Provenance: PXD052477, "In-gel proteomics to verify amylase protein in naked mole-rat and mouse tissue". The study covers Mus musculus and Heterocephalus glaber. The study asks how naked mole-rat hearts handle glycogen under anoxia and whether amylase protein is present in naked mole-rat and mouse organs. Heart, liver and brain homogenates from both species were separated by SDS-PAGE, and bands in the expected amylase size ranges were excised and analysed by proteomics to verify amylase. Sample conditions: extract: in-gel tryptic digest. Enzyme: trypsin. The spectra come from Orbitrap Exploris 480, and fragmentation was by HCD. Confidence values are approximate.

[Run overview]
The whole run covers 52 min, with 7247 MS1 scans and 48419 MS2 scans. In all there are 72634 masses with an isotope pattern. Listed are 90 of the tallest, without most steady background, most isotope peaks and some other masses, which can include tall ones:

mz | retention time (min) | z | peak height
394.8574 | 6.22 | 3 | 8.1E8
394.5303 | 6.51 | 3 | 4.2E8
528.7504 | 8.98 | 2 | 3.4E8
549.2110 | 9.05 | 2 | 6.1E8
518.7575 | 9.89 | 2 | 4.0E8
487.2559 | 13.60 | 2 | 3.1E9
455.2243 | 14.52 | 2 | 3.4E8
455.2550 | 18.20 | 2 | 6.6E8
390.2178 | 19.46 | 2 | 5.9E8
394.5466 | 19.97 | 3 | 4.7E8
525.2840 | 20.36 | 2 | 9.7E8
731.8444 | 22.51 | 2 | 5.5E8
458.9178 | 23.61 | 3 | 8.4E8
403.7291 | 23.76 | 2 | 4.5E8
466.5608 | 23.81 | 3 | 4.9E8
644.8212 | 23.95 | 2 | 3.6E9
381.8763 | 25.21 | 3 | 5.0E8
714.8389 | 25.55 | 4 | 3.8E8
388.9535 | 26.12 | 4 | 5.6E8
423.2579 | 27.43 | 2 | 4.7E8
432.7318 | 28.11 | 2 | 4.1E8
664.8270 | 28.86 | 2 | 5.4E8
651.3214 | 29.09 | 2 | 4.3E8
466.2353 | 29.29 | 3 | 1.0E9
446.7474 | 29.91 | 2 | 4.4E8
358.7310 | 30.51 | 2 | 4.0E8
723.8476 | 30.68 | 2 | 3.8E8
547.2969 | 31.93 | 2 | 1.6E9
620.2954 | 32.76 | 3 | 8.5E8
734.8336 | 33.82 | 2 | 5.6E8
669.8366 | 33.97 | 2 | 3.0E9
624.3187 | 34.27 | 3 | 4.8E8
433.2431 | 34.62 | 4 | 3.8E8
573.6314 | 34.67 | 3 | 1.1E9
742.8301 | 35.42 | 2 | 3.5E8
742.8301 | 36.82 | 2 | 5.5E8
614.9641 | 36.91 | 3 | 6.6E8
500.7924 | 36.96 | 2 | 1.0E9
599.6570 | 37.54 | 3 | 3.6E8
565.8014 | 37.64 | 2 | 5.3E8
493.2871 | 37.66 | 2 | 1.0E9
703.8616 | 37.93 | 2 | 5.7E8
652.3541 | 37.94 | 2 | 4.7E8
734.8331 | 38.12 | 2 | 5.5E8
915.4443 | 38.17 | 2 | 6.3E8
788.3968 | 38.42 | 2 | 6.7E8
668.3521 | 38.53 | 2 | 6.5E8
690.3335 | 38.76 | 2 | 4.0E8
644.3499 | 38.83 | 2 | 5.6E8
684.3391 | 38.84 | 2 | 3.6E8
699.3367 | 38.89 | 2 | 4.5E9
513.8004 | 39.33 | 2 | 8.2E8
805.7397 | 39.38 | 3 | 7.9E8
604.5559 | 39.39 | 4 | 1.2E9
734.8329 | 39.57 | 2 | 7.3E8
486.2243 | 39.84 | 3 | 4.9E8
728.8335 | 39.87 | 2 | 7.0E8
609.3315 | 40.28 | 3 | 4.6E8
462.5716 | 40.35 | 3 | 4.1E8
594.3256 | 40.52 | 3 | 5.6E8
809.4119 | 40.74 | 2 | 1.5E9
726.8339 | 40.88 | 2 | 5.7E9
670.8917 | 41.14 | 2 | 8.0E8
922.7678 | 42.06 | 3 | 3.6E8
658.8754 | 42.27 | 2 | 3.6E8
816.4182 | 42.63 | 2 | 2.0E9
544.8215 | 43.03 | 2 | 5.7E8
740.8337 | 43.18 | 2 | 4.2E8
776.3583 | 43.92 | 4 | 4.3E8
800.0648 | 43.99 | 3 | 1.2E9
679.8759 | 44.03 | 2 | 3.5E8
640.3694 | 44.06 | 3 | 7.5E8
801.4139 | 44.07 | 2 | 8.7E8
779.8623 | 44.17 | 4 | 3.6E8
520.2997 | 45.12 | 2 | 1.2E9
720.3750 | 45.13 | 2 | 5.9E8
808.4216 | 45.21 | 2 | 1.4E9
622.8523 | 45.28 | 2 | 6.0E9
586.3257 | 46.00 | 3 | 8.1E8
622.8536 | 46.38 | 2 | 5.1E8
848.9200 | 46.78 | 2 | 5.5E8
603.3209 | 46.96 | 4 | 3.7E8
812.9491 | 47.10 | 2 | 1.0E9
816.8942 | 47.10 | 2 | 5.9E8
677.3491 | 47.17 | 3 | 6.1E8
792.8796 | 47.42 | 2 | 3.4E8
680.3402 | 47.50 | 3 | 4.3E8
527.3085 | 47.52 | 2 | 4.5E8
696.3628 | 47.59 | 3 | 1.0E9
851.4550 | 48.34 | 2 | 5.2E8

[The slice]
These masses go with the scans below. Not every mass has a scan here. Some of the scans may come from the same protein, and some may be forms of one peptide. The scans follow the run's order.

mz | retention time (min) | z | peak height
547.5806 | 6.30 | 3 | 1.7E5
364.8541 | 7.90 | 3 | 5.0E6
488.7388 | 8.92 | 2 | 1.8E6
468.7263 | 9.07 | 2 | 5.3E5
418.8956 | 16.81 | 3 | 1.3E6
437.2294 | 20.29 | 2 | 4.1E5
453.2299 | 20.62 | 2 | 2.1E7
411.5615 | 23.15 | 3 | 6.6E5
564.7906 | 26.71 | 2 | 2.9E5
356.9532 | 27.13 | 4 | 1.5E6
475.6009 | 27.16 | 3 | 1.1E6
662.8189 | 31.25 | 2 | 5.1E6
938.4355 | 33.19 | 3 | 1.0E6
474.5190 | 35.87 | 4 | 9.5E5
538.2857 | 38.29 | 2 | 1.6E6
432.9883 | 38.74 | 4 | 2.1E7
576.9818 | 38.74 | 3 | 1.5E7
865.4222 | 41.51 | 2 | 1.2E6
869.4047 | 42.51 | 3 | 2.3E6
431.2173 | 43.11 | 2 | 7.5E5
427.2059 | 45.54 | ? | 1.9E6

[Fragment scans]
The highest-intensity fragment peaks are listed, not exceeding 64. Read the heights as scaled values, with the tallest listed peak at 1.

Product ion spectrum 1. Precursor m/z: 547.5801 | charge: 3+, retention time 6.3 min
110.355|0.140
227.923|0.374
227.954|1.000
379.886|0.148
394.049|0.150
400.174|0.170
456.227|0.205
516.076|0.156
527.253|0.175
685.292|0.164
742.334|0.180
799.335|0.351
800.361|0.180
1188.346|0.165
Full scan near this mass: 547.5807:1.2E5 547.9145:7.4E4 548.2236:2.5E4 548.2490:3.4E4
Fragment assignments: 799.335 = y9 | 456.227 = y4 | 527.253 = b5-H2O | 400.174 = y9(2+) | 685.292 = y7
Best hit: EASKEPAEGGGGDGSHR (prob. 90%)

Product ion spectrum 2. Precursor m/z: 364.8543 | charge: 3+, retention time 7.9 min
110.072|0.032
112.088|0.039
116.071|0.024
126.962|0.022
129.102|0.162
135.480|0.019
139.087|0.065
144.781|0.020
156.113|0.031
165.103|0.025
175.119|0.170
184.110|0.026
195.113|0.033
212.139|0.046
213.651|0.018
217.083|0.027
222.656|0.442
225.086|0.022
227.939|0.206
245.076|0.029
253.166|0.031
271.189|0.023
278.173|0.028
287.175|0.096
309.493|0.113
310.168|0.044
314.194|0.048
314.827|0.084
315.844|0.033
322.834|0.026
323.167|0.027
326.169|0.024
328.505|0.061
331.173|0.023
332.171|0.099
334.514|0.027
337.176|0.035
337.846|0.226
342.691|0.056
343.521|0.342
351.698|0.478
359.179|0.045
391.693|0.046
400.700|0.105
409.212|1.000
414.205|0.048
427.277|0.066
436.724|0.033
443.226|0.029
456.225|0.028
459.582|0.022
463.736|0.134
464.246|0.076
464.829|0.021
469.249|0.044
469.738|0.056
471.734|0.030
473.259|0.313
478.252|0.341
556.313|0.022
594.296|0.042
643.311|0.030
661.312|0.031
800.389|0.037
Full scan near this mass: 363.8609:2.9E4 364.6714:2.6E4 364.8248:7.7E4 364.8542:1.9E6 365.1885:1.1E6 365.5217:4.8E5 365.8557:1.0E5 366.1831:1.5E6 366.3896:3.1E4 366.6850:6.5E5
Fragment assignments: 409.212 = y6(2+) | 351.698 = y5(2+) | 222.656 = y3(2+) | 343.521 = parent-CH4SO(3+) | 473.259 = y7(2+) | 175.119 = y1 | 400.700 = y6-NH3(2+) | 287.175 = y4(2+) | 427.277 = y3-NH3 | 342.691 = y5-H2O(2+) | 314.194 = y2-NH3 | 212.139 = b2-CH4SO | 359.179 = parent-NH3(3+) | 112.088 = imm R-NH3 | 800.389 = y6-NH3 | 315.844 = y7(3+) | 245.076 = DE internal | 278.173 = y4-H2O(2+) | 217.083 = DE-CO internal
Best hit: M(ox)KDEELRR (prob. 99%)

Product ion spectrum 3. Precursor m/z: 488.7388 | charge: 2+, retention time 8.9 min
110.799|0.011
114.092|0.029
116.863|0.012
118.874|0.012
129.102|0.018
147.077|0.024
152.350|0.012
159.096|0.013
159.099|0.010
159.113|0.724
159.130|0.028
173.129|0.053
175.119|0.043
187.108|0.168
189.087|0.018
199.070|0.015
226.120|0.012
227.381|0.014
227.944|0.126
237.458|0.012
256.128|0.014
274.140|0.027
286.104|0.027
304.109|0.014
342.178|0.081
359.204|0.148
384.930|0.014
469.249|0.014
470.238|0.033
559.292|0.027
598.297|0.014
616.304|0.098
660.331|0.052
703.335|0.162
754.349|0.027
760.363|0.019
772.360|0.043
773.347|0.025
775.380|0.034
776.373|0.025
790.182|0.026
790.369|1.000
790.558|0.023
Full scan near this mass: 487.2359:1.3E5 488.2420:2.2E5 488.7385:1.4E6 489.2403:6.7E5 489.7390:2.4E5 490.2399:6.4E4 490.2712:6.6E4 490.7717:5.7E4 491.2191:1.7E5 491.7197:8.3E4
Fragment assignments: 790.369 = y7 | 159.113 = a2 | 187.108 = b2 | 703.335 = y6 | 359.204 = y3 | 616.304 = y5 | 342.178 = y3-NH3 | 175.119 = y1 | 772.360 = y7-H2O | 470.238 = y4-NH3 | 274.140 = b3 | 773.347 = y7-NH3 | 598.297 = y5-H2O | 256.128 = b3-H2O | 469.249 = y4-H2O | 226.120 = QP internal
Best hit: SVSSEQPSR (prob. 99%)

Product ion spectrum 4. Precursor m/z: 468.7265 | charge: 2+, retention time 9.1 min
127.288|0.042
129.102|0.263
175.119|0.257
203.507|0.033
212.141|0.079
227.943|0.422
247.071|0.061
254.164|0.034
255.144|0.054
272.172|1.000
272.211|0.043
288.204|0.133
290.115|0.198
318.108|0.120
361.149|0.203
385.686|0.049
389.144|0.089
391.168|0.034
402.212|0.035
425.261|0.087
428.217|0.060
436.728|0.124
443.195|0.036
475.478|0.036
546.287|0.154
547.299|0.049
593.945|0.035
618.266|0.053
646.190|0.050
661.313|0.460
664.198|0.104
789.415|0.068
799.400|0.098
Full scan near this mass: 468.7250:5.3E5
Fragment assignments: 661.313 = y5 | 175.119 = y1 | 546.287 = y4 | 288.204 = y2 | 436.728 = parent-CH4SO(2+) | 212.141 = b2-CH4SO | 789.415 = y6 | 391.168 = b3
Best hit: M(ox)KDEELR (prob. 90%)

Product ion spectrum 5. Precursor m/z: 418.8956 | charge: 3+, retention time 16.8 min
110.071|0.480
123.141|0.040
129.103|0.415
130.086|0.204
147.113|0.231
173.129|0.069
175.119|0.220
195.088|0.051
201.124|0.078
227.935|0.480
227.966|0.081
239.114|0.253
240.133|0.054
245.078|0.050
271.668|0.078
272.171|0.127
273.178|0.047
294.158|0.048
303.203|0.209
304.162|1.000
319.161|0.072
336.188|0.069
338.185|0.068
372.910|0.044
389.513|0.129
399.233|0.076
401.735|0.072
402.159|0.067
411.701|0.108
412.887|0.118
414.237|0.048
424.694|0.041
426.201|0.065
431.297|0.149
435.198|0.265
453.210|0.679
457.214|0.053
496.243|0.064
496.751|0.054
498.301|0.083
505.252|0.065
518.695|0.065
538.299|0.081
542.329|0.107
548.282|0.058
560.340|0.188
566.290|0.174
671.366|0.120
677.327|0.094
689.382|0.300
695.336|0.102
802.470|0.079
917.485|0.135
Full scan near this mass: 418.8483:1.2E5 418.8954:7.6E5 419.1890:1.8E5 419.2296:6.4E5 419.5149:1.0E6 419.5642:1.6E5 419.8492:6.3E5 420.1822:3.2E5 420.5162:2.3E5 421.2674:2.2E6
Fragment assignments: 453.210 = b4 | 110.071 = imm H | 129.103 = y1-H2O | 689.382 = y6 | 435.198 = b4-H2O | 239.114 = b2 | 147.113 = y1 | 303.203 = y3 | 130.086 = y1-NH3 | 560.340 = y5 | 566.290 = b5 | 431.297 = y4 | 917.485 = y8 | 671.366 = y6-H2O | 412.887 = parent-H2O(3+) | 542.329 = y5-H2O | 695.336 = b6 | 677.327 = b6-H2O | 538.299 = a5 | 802.470 = y7 | 201.124 = TV internal | 271.668 = y5-H2O(2+) | 401.735 = y7(2+) | 336.188 = y6-H2O(2+) | 173.129 = TV-CO internal | 338.185 = b3 | 505.252 = b9(2+) | 496.243 = b9-H2O(2+) | 548.282 = b5-H2O | 414.237 = EKGV internal
Best hit: HTVDIEEKGVK (prob. 99%)

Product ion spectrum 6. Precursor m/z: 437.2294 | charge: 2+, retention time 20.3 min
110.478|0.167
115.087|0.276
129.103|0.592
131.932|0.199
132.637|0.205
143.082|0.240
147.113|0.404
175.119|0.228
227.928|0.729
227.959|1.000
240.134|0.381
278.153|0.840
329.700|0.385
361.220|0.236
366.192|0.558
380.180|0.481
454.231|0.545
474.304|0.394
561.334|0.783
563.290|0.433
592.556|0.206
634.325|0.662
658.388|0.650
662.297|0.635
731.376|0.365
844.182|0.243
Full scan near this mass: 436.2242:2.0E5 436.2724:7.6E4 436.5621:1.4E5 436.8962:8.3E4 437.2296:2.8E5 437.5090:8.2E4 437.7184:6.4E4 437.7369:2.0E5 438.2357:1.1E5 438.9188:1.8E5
Fragment assignments: 278.153 = y2 | 634.325 = y6 | 129.103 = y1-H2O | 366.192 = y7(2+) | 454.231 = PAAVD internal | 563.290 = y5 | 147.113 = y1 | 240.134 = b3 | 731.376 = y7 | 115.087 = a2 | 143.082 = b2
Best hit: AAPAAVDMK (prob. 99%)

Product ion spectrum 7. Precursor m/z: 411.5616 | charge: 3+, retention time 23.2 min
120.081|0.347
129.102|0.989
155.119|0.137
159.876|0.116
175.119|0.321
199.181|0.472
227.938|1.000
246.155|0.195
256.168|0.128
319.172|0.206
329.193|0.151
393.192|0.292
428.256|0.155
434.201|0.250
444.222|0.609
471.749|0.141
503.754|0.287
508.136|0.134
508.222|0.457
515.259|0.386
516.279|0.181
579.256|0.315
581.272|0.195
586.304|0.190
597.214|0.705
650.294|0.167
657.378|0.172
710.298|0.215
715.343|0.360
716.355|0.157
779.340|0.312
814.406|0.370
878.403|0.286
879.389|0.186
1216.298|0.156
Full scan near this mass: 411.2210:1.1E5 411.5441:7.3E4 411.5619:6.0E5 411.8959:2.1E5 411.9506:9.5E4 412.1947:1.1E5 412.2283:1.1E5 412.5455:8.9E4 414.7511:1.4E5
Fragment assignments: 444.222 = y4-CH4SO | 199.181 = a2 | 508.222 = y4 | 515.259 = y5-CH4SO | 814.406 = y8-CH4SO | 715.343 = y7-CH4SO | 175.119 = y1 | 579.256 = y5 | 779.340 = y7 | 393.192 = y3 | 503.754 = y9(2+) | 878.403 = y8 | 246.155 = y2 | 650.294 = y6 | 329.193 = y3-CH4SO
Best hit: LIKVEAADM(ox)AR (prob. 99%)

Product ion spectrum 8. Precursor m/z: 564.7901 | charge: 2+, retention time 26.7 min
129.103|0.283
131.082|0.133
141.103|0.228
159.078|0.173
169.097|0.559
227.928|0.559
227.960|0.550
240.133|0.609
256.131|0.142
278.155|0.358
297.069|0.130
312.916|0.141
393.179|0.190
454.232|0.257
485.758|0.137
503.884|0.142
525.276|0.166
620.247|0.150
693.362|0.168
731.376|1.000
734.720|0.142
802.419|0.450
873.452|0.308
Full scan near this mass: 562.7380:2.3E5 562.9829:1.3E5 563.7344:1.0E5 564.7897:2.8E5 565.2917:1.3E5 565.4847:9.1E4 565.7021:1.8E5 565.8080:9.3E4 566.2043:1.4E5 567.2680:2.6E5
Fragment assignments: 731.376 = y7 | 169.097 = AP internal | 802.419 = y8 | 278.155 = y2 | 873.452 = y9 | 129.103 = y1-H2O | 454.232 = PAAVD internal | 141.103 = AP-CO internal | 393.179 = y3 | 159.078 = b2 | 256.131 = b3 | 485.758 = y10(2+) | 131.082 = a2
Best hit: SAPAAPAAVDMK (prob. 99%)

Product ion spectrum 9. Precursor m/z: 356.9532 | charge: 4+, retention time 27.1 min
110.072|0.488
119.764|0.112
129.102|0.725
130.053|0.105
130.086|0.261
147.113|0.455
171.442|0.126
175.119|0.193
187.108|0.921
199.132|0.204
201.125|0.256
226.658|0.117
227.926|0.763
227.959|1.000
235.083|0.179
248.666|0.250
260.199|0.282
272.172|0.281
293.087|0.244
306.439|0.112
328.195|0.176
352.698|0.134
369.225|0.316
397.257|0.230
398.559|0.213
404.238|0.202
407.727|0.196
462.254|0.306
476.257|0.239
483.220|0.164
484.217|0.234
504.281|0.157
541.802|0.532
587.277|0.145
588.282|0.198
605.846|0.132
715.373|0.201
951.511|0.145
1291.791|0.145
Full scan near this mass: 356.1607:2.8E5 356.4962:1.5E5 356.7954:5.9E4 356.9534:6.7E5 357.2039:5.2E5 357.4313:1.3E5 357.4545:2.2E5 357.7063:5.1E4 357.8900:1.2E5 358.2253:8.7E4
Fragment assignments: 187.108 = a2 | 129.102 = y1-H2O | 541.802 = y9(2+) | 110.072 = imm H | 147.113 = y1 | 260.199 = y2 | 130.086 = y1-NH3 | 248.666 = y4(2+) | 397.257 = y3 | 199.132 = y3(2+) | 404.238 = y10(3+) | 407.727 = b7(2+) | 328.195 = y11(4+) | 352.698 = parent-NH3(4+) | 605.846 = y10(2+)
Best hit: DVKDSIRDVHIK (prob. 99%)

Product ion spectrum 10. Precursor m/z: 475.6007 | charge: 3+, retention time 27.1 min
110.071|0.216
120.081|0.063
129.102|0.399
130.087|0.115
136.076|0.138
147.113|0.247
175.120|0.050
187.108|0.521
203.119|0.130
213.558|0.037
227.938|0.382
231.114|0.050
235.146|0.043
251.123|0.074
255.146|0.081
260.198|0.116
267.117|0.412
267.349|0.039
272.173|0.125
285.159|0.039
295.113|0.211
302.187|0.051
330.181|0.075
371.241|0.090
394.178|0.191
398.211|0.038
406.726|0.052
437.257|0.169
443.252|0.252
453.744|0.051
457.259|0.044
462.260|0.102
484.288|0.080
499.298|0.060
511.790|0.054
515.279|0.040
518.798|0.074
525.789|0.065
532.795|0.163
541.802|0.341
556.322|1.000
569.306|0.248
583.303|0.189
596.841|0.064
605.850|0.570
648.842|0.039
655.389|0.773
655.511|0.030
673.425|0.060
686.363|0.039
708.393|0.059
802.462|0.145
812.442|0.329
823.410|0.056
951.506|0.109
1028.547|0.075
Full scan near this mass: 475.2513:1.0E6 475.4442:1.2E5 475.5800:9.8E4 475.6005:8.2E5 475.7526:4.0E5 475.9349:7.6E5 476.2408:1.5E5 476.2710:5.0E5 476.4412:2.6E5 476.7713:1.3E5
Same neutral mass as scan 9, at another charge and at about the same time. Recurring here: scan 9's y1, y2, y9(2+) and y10(2+).
Fragment assignments: 655.389 = y11(2+) | 605.850 = y10(2+) | 187.108 = a2 | 129.102 = y1-H2O | 541.802 = y9(2+) | 147.113 = y1 | 110.071 = imm H | 583.303 = b10(2+) | 437.257 = y11(3+) | 532.795 = y9-H2O(2+) | 260.198 = y2 | 130.087 = y1-NH3 | 484.288 = y8(2+) | 1028.547 = b9 | 596.841 = y10-H2O(2+)
Best hit: DVKDSIRDVHIK (prob. 99%)
Further peaks fit a co-eluting peptide: M(ox)FVGQVPR (2+), giving 175.120 = y1 | 272.173 = y2 | 295.113 = b2 | 371.241 = y3 | 394.178 = b3 | 499.298 = y4 | 556.322 = y5 | 802.462 = y7

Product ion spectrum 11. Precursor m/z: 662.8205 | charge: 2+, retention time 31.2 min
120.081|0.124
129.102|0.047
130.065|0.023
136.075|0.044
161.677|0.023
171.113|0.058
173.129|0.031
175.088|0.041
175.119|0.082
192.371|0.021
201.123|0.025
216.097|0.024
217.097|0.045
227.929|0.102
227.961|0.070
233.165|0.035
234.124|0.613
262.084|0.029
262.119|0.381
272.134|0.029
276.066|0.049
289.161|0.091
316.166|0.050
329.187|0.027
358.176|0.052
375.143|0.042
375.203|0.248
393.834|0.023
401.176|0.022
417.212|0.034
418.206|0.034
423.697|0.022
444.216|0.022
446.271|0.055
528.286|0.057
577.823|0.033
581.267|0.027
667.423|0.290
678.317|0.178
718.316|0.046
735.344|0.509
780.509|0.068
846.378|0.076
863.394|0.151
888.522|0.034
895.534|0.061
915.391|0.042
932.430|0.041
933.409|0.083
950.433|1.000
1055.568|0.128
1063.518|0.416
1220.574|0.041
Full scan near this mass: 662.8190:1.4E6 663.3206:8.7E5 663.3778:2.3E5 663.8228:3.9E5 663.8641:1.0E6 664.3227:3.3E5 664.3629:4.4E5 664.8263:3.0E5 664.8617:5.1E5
Fragment assignments: 950.433 = y8 | 234.124 = a2 | 735.344 = y6 | 1063.518 = y9 | 262.119 = b2 | 375.203 = b3 | 678.317 = y5 | 863.394 = y7 | 120.081 = imm F | 289.161 = y2 | 933.409 = y8-NH3 | 175.119 = y1 | 846.378 = y7-NH3 | 358.176 = b3-NH3 | 718.316 = y6-NH3 | 136.075 = imm Y | 932.430 = y8-H2O | 418.206 = y3 | 173.129 = IS-CO internal | 272.134 = y2-NH3 | 581.267 = y4 | 201.123 = IS internal | 216.097 = SQ internal | 401.176 = y3-NH3
Best hit: NFISQGPYENR (prob. 99%)
Further peaks fit a co-eluting peptide: VAVC(cam)DIPPRGLK (2+), giving 171.113 = b2 | 667.423 = y6 | 780.509 = y7 | 895.534 = y8 | 1055.568 = y9

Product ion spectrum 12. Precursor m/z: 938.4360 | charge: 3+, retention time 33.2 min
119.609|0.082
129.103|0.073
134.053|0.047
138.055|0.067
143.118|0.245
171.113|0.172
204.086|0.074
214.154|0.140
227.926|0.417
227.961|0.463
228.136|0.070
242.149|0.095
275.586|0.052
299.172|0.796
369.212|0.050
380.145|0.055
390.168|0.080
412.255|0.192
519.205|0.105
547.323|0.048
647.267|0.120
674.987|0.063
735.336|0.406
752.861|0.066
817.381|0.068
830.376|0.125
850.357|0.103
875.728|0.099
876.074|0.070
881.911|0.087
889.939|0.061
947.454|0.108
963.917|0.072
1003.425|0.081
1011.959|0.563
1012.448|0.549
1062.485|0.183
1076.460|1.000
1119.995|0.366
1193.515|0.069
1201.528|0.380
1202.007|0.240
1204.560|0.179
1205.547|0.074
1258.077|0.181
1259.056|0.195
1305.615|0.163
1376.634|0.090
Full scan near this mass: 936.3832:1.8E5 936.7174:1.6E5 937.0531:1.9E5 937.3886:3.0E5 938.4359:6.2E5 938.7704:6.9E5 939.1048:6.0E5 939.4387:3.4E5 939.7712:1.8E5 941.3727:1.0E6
Fragment assignments: 1076.460 = y11 | 299.172 = b3 | 1011.959 = y19(2+) | 735.336 = y8 | 1201.528 = y22(2+) | 1119.995 = y21(2+) | 143.118 = a2 | 412.255 = b4 | 1062.485 = y20(2+) | 1258.077 = y23(2+) | 1204.560 = y12 | 171.113 = b2 | 1305.615 = y13 | 214.154 = QL-CO internal | 647.267 = PYEEQ internal | 850.357 = y9 | 242.149 = QL internal | 1376.634 = y14 | 881.911 = y17(2+) | 1003.425 = y19-NH3(2+) | 390.168 = PYE internal | 228.136 = VQ internal | 817.381 = y16(2+) | 752.861 = y15(2+) | 380.145 = YDT internal
Best hit: AVQLYDTPYEEQATKPEDGGSSGQSR (prob. 99%)

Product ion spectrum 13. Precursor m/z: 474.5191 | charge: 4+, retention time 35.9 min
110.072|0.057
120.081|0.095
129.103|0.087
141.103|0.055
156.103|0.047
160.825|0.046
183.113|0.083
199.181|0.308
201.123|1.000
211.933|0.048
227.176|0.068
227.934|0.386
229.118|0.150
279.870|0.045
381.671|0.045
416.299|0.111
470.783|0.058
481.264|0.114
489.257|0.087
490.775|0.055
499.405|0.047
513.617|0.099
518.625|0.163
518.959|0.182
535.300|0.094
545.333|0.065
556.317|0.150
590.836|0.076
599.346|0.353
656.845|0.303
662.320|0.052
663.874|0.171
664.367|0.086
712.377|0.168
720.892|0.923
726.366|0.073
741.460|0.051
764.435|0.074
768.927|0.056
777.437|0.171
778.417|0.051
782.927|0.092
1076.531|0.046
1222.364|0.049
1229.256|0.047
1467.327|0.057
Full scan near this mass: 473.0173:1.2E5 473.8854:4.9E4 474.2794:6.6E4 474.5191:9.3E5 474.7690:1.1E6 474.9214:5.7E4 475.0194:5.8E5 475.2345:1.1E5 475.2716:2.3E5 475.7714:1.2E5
Fragment assignments: 201.123 = a2 | 720.892 = y11(2+) | 599.346 = y9(2+) | 199.181 = LL-CO internal | 518.959 = y12(3+) iso1 | 777.437 = y12(2+) | 663.874 = y10(2+) | 712.377 = y11-NH3(2+) | 518.625 = y12(3+) | 556.317 = y13(3+) | 229.118 = b2 | 416.299 = y3 | 129.103 = y1-H2O | 590.836 = y9-NH3(2+) | 227.176 = LL internal | 545.333 = y4 | 110.072 = imm H | 768.927 = y12-NH3(2+) | 741.460 = y6
Best hit: DLLINEHRYPVEIRK (prob. 99%)

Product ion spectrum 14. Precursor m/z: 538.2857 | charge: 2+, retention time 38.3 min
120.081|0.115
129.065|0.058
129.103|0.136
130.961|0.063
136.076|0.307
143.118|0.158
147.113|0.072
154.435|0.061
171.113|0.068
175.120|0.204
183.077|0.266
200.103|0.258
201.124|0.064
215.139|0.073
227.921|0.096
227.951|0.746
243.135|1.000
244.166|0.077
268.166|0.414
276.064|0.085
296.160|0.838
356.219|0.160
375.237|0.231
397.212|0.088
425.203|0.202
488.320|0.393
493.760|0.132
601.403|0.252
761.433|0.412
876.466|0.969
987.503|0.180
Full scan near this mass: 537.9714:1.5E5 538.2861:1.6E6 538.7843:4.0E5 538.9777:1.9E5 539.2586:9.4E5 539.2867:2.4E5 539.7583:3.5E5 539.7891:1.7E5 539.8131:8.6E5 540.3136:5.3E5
Fragment assignments: 876.466 = y7 | 761.433 = y6 | 488.320 = y4 | 183.077 = b2-NH3 | 200.103 = b2 | 601.403 = y5 | 375.237 = y3 | 175.120 = y1 | 987.503 = y8-NH3 | 493.760 = y8-H2O(2+) | 276.064 = DC(cam) internal | 201.124 = LS internal
Best hit: AQDC(cam)ILSLR (prob. 90%)

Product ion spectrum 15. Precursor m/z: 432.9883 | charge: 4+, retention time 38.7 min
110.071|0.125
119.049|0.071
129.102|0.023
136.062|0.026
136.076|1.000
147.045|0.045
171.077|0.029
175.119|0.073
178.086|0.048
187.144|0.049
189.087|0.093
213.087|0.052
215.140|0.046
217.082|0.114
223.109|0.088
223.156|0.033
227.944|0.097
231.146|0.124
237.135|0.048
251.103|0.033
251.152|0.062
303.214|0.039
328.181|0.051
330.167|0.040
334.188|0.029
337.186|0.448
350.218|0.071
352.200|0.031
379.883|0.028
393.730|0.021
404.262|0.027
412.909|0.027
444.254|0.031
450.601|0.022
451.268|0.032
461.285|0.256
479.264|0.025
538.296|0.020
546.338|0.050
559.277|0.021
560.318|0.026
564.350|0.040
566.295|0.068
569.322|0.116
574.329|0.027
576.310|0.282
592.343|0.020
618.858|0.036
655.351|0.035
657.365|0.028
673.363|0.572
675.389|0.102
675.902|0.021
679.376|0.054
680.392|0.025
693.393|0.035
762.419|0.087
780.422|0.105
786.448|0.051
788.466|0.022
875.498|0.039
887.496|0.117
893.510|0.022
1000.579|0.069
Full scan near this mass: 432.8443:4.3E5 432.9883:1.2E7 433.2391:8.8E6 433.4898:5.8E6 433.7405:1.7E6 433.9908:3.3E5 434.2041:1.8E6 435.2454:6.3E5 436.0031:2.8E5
Fragment assignments: 136.076 = imm Y | 673.363 = y6 | 337.186 = y6(2+) | 576.310 = y5 | 461.285 = y4 | 110.071 = imm H | 231.146 = y4(2+) | 887.496 = y8 | 569.322 = y10(2+) | 217.082 = SE internal | 189.087 = SE-CO internal | 223.109 = a2 | 175.119 = y1 | 350.218 = IVH internal | 1000.579 = y9 | 251.152 = HL internal | 213.087 = PD internal | 328.181 = y6-H2O(2+) | 786.448 = y7 | 187.144 = LT-CO internal | 237.135 = VH internal | 215.140 = LT internal | 330.167 = SEI internal | 303.214 = y2 | 618.858 = y11(2+) | 655.351 = y6-H2O | 223.156 = HL-CO internal | 251.103 = b2 | 451.268 = VHLT internal | 352.200 = HLT internal | 444.254 = y8(2+) | 334.188 = HLT-H2O internal | 379.883 = y10(3+) | 404.262 = y3 | 412.909 = y11(3+) | 560.318 = y10-H2O(2+) | 479.264 = EIVH internal | 450.601 = y12(3+) | 393.730 = y7(2+)
Best hit: YSEIVHLTLPDGTKR (prob. 99%)

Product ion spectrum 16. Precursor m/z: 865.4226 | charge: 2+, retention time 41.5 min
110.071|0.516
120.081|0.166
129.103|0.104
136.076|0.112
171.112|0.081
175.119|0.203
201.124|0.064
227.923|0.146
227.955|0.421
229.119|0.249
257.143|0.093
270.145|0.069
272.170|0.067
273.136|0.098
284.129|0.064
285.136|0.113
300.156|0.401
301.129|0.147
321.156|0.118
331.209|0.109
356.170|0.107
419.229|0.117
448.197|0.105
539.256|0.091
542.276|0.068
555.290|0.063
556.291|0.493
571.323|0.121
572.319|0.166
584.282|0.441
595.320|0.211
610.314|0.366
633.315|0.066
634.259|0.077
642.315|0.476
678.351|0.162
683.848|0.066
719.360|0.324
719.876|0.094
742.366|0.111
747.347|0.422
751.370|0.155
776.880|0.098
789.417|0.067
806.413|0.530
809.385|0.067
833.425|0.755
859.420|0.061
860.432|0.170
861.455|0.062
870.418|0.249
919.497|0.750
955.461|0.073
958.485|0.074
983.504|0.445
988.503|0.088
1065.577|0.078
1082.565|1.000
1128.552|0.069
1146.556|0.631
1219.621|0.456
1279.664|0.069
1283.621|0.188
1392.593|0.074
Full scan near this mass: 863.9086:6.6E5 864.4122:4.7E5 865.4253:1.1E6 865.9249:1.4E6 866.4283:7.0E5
Fragment assignments: 1082.565 = y9-CH4SO | 833.425 = parent-CH4SO(2+) | 919.497 = y8-CH4SO | 1146.556 = y9 | 806.413 = y7-CH4SO | 110.071 = imm H | 556.291 = a5 | 642.315 = y10(2+) | 1219.621 = y10-CH4SO | 983.504 = y8 | 584.282 = b5 | 747.347 = b6 | 300.156 = b3 | 610.314 = y10-CH4SO(2+) | 229.119 = b2 | 870.418 = y7 | 595.320 = y5 | 175.119 = y1 | 1283.621 = y10 | 860.432 = b7 | 120.081 = imm F | 751.370 = y12(2+) | 301.129 = HY internal | 321.156 = y2-NH3 | 285.136 = FH internal | 136.076 = imm Y | 356.170 = AFH internal | 448.197 = FHY internal | 273.136 = HY-CO internal | 257.143 = FH-CO internal | 1128.552 = y9-H2O | 542.276 = HYIQ internal | 633.315 = y10-H2O(2+) | 201.124 = a2
Best hit: IDAFHYIQM(ox)GTVYR (prob. 99%)

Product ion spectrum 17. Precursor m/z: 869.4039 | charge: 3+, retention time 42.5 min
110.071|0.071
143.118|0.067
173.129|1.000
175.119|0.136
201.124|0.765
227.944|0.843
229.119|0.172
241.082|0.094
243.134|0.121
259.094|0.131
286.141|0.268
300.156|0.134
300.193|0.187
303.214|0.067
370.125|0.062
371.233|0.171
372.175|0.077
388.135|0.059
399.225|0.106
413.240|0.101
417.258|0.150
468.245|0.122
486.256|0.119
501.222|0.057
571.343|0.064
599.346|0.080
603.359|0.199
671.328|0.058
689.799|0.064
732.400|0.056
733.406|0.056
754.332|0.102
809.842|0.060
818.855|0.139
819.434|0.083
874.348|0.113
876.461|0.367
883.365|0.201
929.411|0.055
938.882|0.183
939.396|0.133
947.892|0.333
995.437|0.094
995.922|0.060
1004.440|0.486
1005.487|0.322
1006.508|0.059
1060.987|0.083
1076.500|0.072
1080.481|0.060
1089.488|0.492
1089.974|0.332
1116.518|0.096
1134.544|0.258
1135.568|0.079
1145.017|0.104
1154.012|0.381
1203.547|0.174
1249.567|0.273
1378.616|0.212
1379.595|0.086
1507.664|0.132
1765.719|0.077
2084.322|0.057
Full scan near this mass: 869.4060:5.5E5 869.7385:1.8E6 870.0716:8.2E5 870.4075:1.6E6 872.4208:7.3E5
Fragment assignments: 173.129 = a2 | 201.124 = b2 | 1089.488 = y19(2+) | 1004.440 = y17(2+) | 1154.012 = y20(2+) | 876.461 = y8 | 947.892 = y16(2+) | 1005.487 = y9 | 1249.567 = y11 | 286.141 = VEG internal | 1134.544 = y10 | 1378.616 = y12 | 883.365 = y15(2+) | 603.359 = y5 | 300.193 = b3 | 938.882 = y16-H2O(2+) | 1203.547 = y21(2+) | 229.119 = VE internal | 417.258 = y3 | 818.855 = y14(2+) | 175.119 = y1 | 300.156 = EGI internal | 939.396 = y16-NH3(2+) | 1507.664 = y13 | 259.094 = EE internal | 468.245 = b5-H2O | 243.134 = IE internal | 486.256 = b5 | 399.225 = IVEG internal | 1145.017 = y20-H2O(2+) | 754.332 = y13(2+) | 413.240 = EGII internal | 1116.518 = y10-H2O | 995.437 = y17-H2O(2+) | 241.082 = EE-H2O internal | 819.434 = y7 | 1060.987 = y18(2+) | 599.346 = b6 | 1765.719 = y15 | 372.175 = IEE internal | 303.214 = y2 | 689.799 = y12(2+) | 571.343 = a6 | 370.125 = EEE-H2O internal | 1080.481 = y19-H2O(2+) | 809.842 = y14-H2O(2+) | 995.922 = y17-NH3(2+) | 388.135 = EEE internal | 501.222 = IEEE internal | 732.400 = y6
Best hit: SIVEGIIEEEEEDEEGSESVNKR (prob. 99%)

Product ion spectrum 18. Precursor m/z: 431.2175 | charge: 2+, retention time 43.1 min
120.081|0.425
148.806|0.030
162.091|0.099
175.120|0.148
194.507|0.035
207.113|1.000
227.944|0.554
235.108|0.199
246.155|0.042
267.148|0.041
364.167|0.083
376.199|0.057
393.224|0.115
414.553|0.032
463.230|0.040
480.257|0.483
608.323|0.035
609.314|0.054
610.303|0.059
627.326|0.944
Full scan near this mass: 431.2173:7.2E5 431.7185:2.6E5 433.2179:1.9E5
Fragment assignments: 207.113 = a2 | 627.326 = y5 | 480.257 = y4 | 120.081 = imm F | 235.108 = b2 | 175.120 = y1 | 393.224 = y3 | 364.167 = b3-H2O | 610.303 = y5-NH3 | 376.199 = y3-NH3 | 609.314 = y5-H2O | 246.155 = y2 | 463.230 = y4-NH3
Best hit: SFFSFAR (prob. 99%)

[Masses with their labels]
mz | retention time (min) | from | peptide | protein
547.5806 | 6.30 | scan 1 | EASKEPAEGGGGDGSHR | VAT1L
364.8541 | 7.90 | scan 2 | M(ox)KDEELRR | Septin5
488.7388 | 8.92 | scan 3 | SVSSEQPSR | Shd
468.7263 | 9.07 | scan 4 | M(ox)KDEELR | Septin5
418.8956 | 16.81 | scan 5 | HTVDIEEKGVK | Septin5
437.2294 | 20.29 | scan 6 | AAPAAVDMK | Nt5dc3
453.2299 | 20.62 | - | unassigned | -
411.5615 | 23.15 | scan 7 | LIKVEAADM(ox)AR | Shd
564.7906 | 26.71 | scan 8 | SAPAAPAAVDMK | Nt5dc3
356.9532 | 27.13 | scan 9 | DVKDSIRDVHIK | Nt5dc3
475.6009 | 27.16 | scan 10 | DVKDSIRDVHIK | Nt5dc3
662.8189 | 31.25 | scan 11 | NFISQGPYENR | ATP6V1B2
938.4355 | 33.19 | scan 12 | AVQLYDTPYEEQATKPEDGGSSGQSR | Shd
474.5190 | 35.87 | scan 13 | DLLINEHRYPVEIRK | Nt5dc3
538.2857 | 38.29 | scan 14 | AQDC(cam)ILSLR | Shd
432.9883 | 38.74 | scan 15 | YSEIVHLTLPDGTKR | ATP6V1B2
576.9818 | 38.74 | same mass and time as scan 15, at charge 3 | YSEIVHLTLPDGTKR | ATP6V1B2
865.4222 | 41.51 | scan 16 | IDAFHYIQM(ox)GTVYR | Nt5dc3
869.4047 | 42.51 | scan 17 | SIVEGIIEEEEEDEEGSESVNKR | Ppme1
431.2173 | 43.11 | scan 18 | SFFSFAR | VAT1L
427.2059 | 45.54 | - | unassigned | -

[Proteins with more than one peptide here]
- Scans 1 and 18: 2 peptides of Synaptic vesicle membrane protein VAT-1 homolog-like (VAT1L, A0A0N8ESL4, Heterocephalus glaber). These scans cover residues 19-35 and 287-293 of its 419 residues.
- Scans 2, 4 and 5: 3 peptides of Septin-5 (Septin5, Q9Z2Q6, Mus musculus). These scans cover residues 91-101 and 347-354 of its 369 residues.
- Scans 3, 7, 12 and 14: 4 peptides of SH2 domain-containing adapter protein D (Shd, O88834, Mus musculus). These scans cover residues 72-82, 125-159 and 256-264 of its 343 residues.
- Scans 6, 8, 9, 10, 13 and 16: 5 peptides of 5'-nucleotidase domain-containing protein 3 (Nt5dc3, Q3UHB1, Mus musculus). These scans cover residues 41-52, 122-136, 160-173 and 247-258 of its 546 residues.
- Scans 11 and 15: 2 peptides of Vacuolar proton pump subunit B (ATP6V1B2, A0A0P6J7H9, Heterocephalus glaber). These scans cover residues 68-82 and 461-471 of its 511 residues.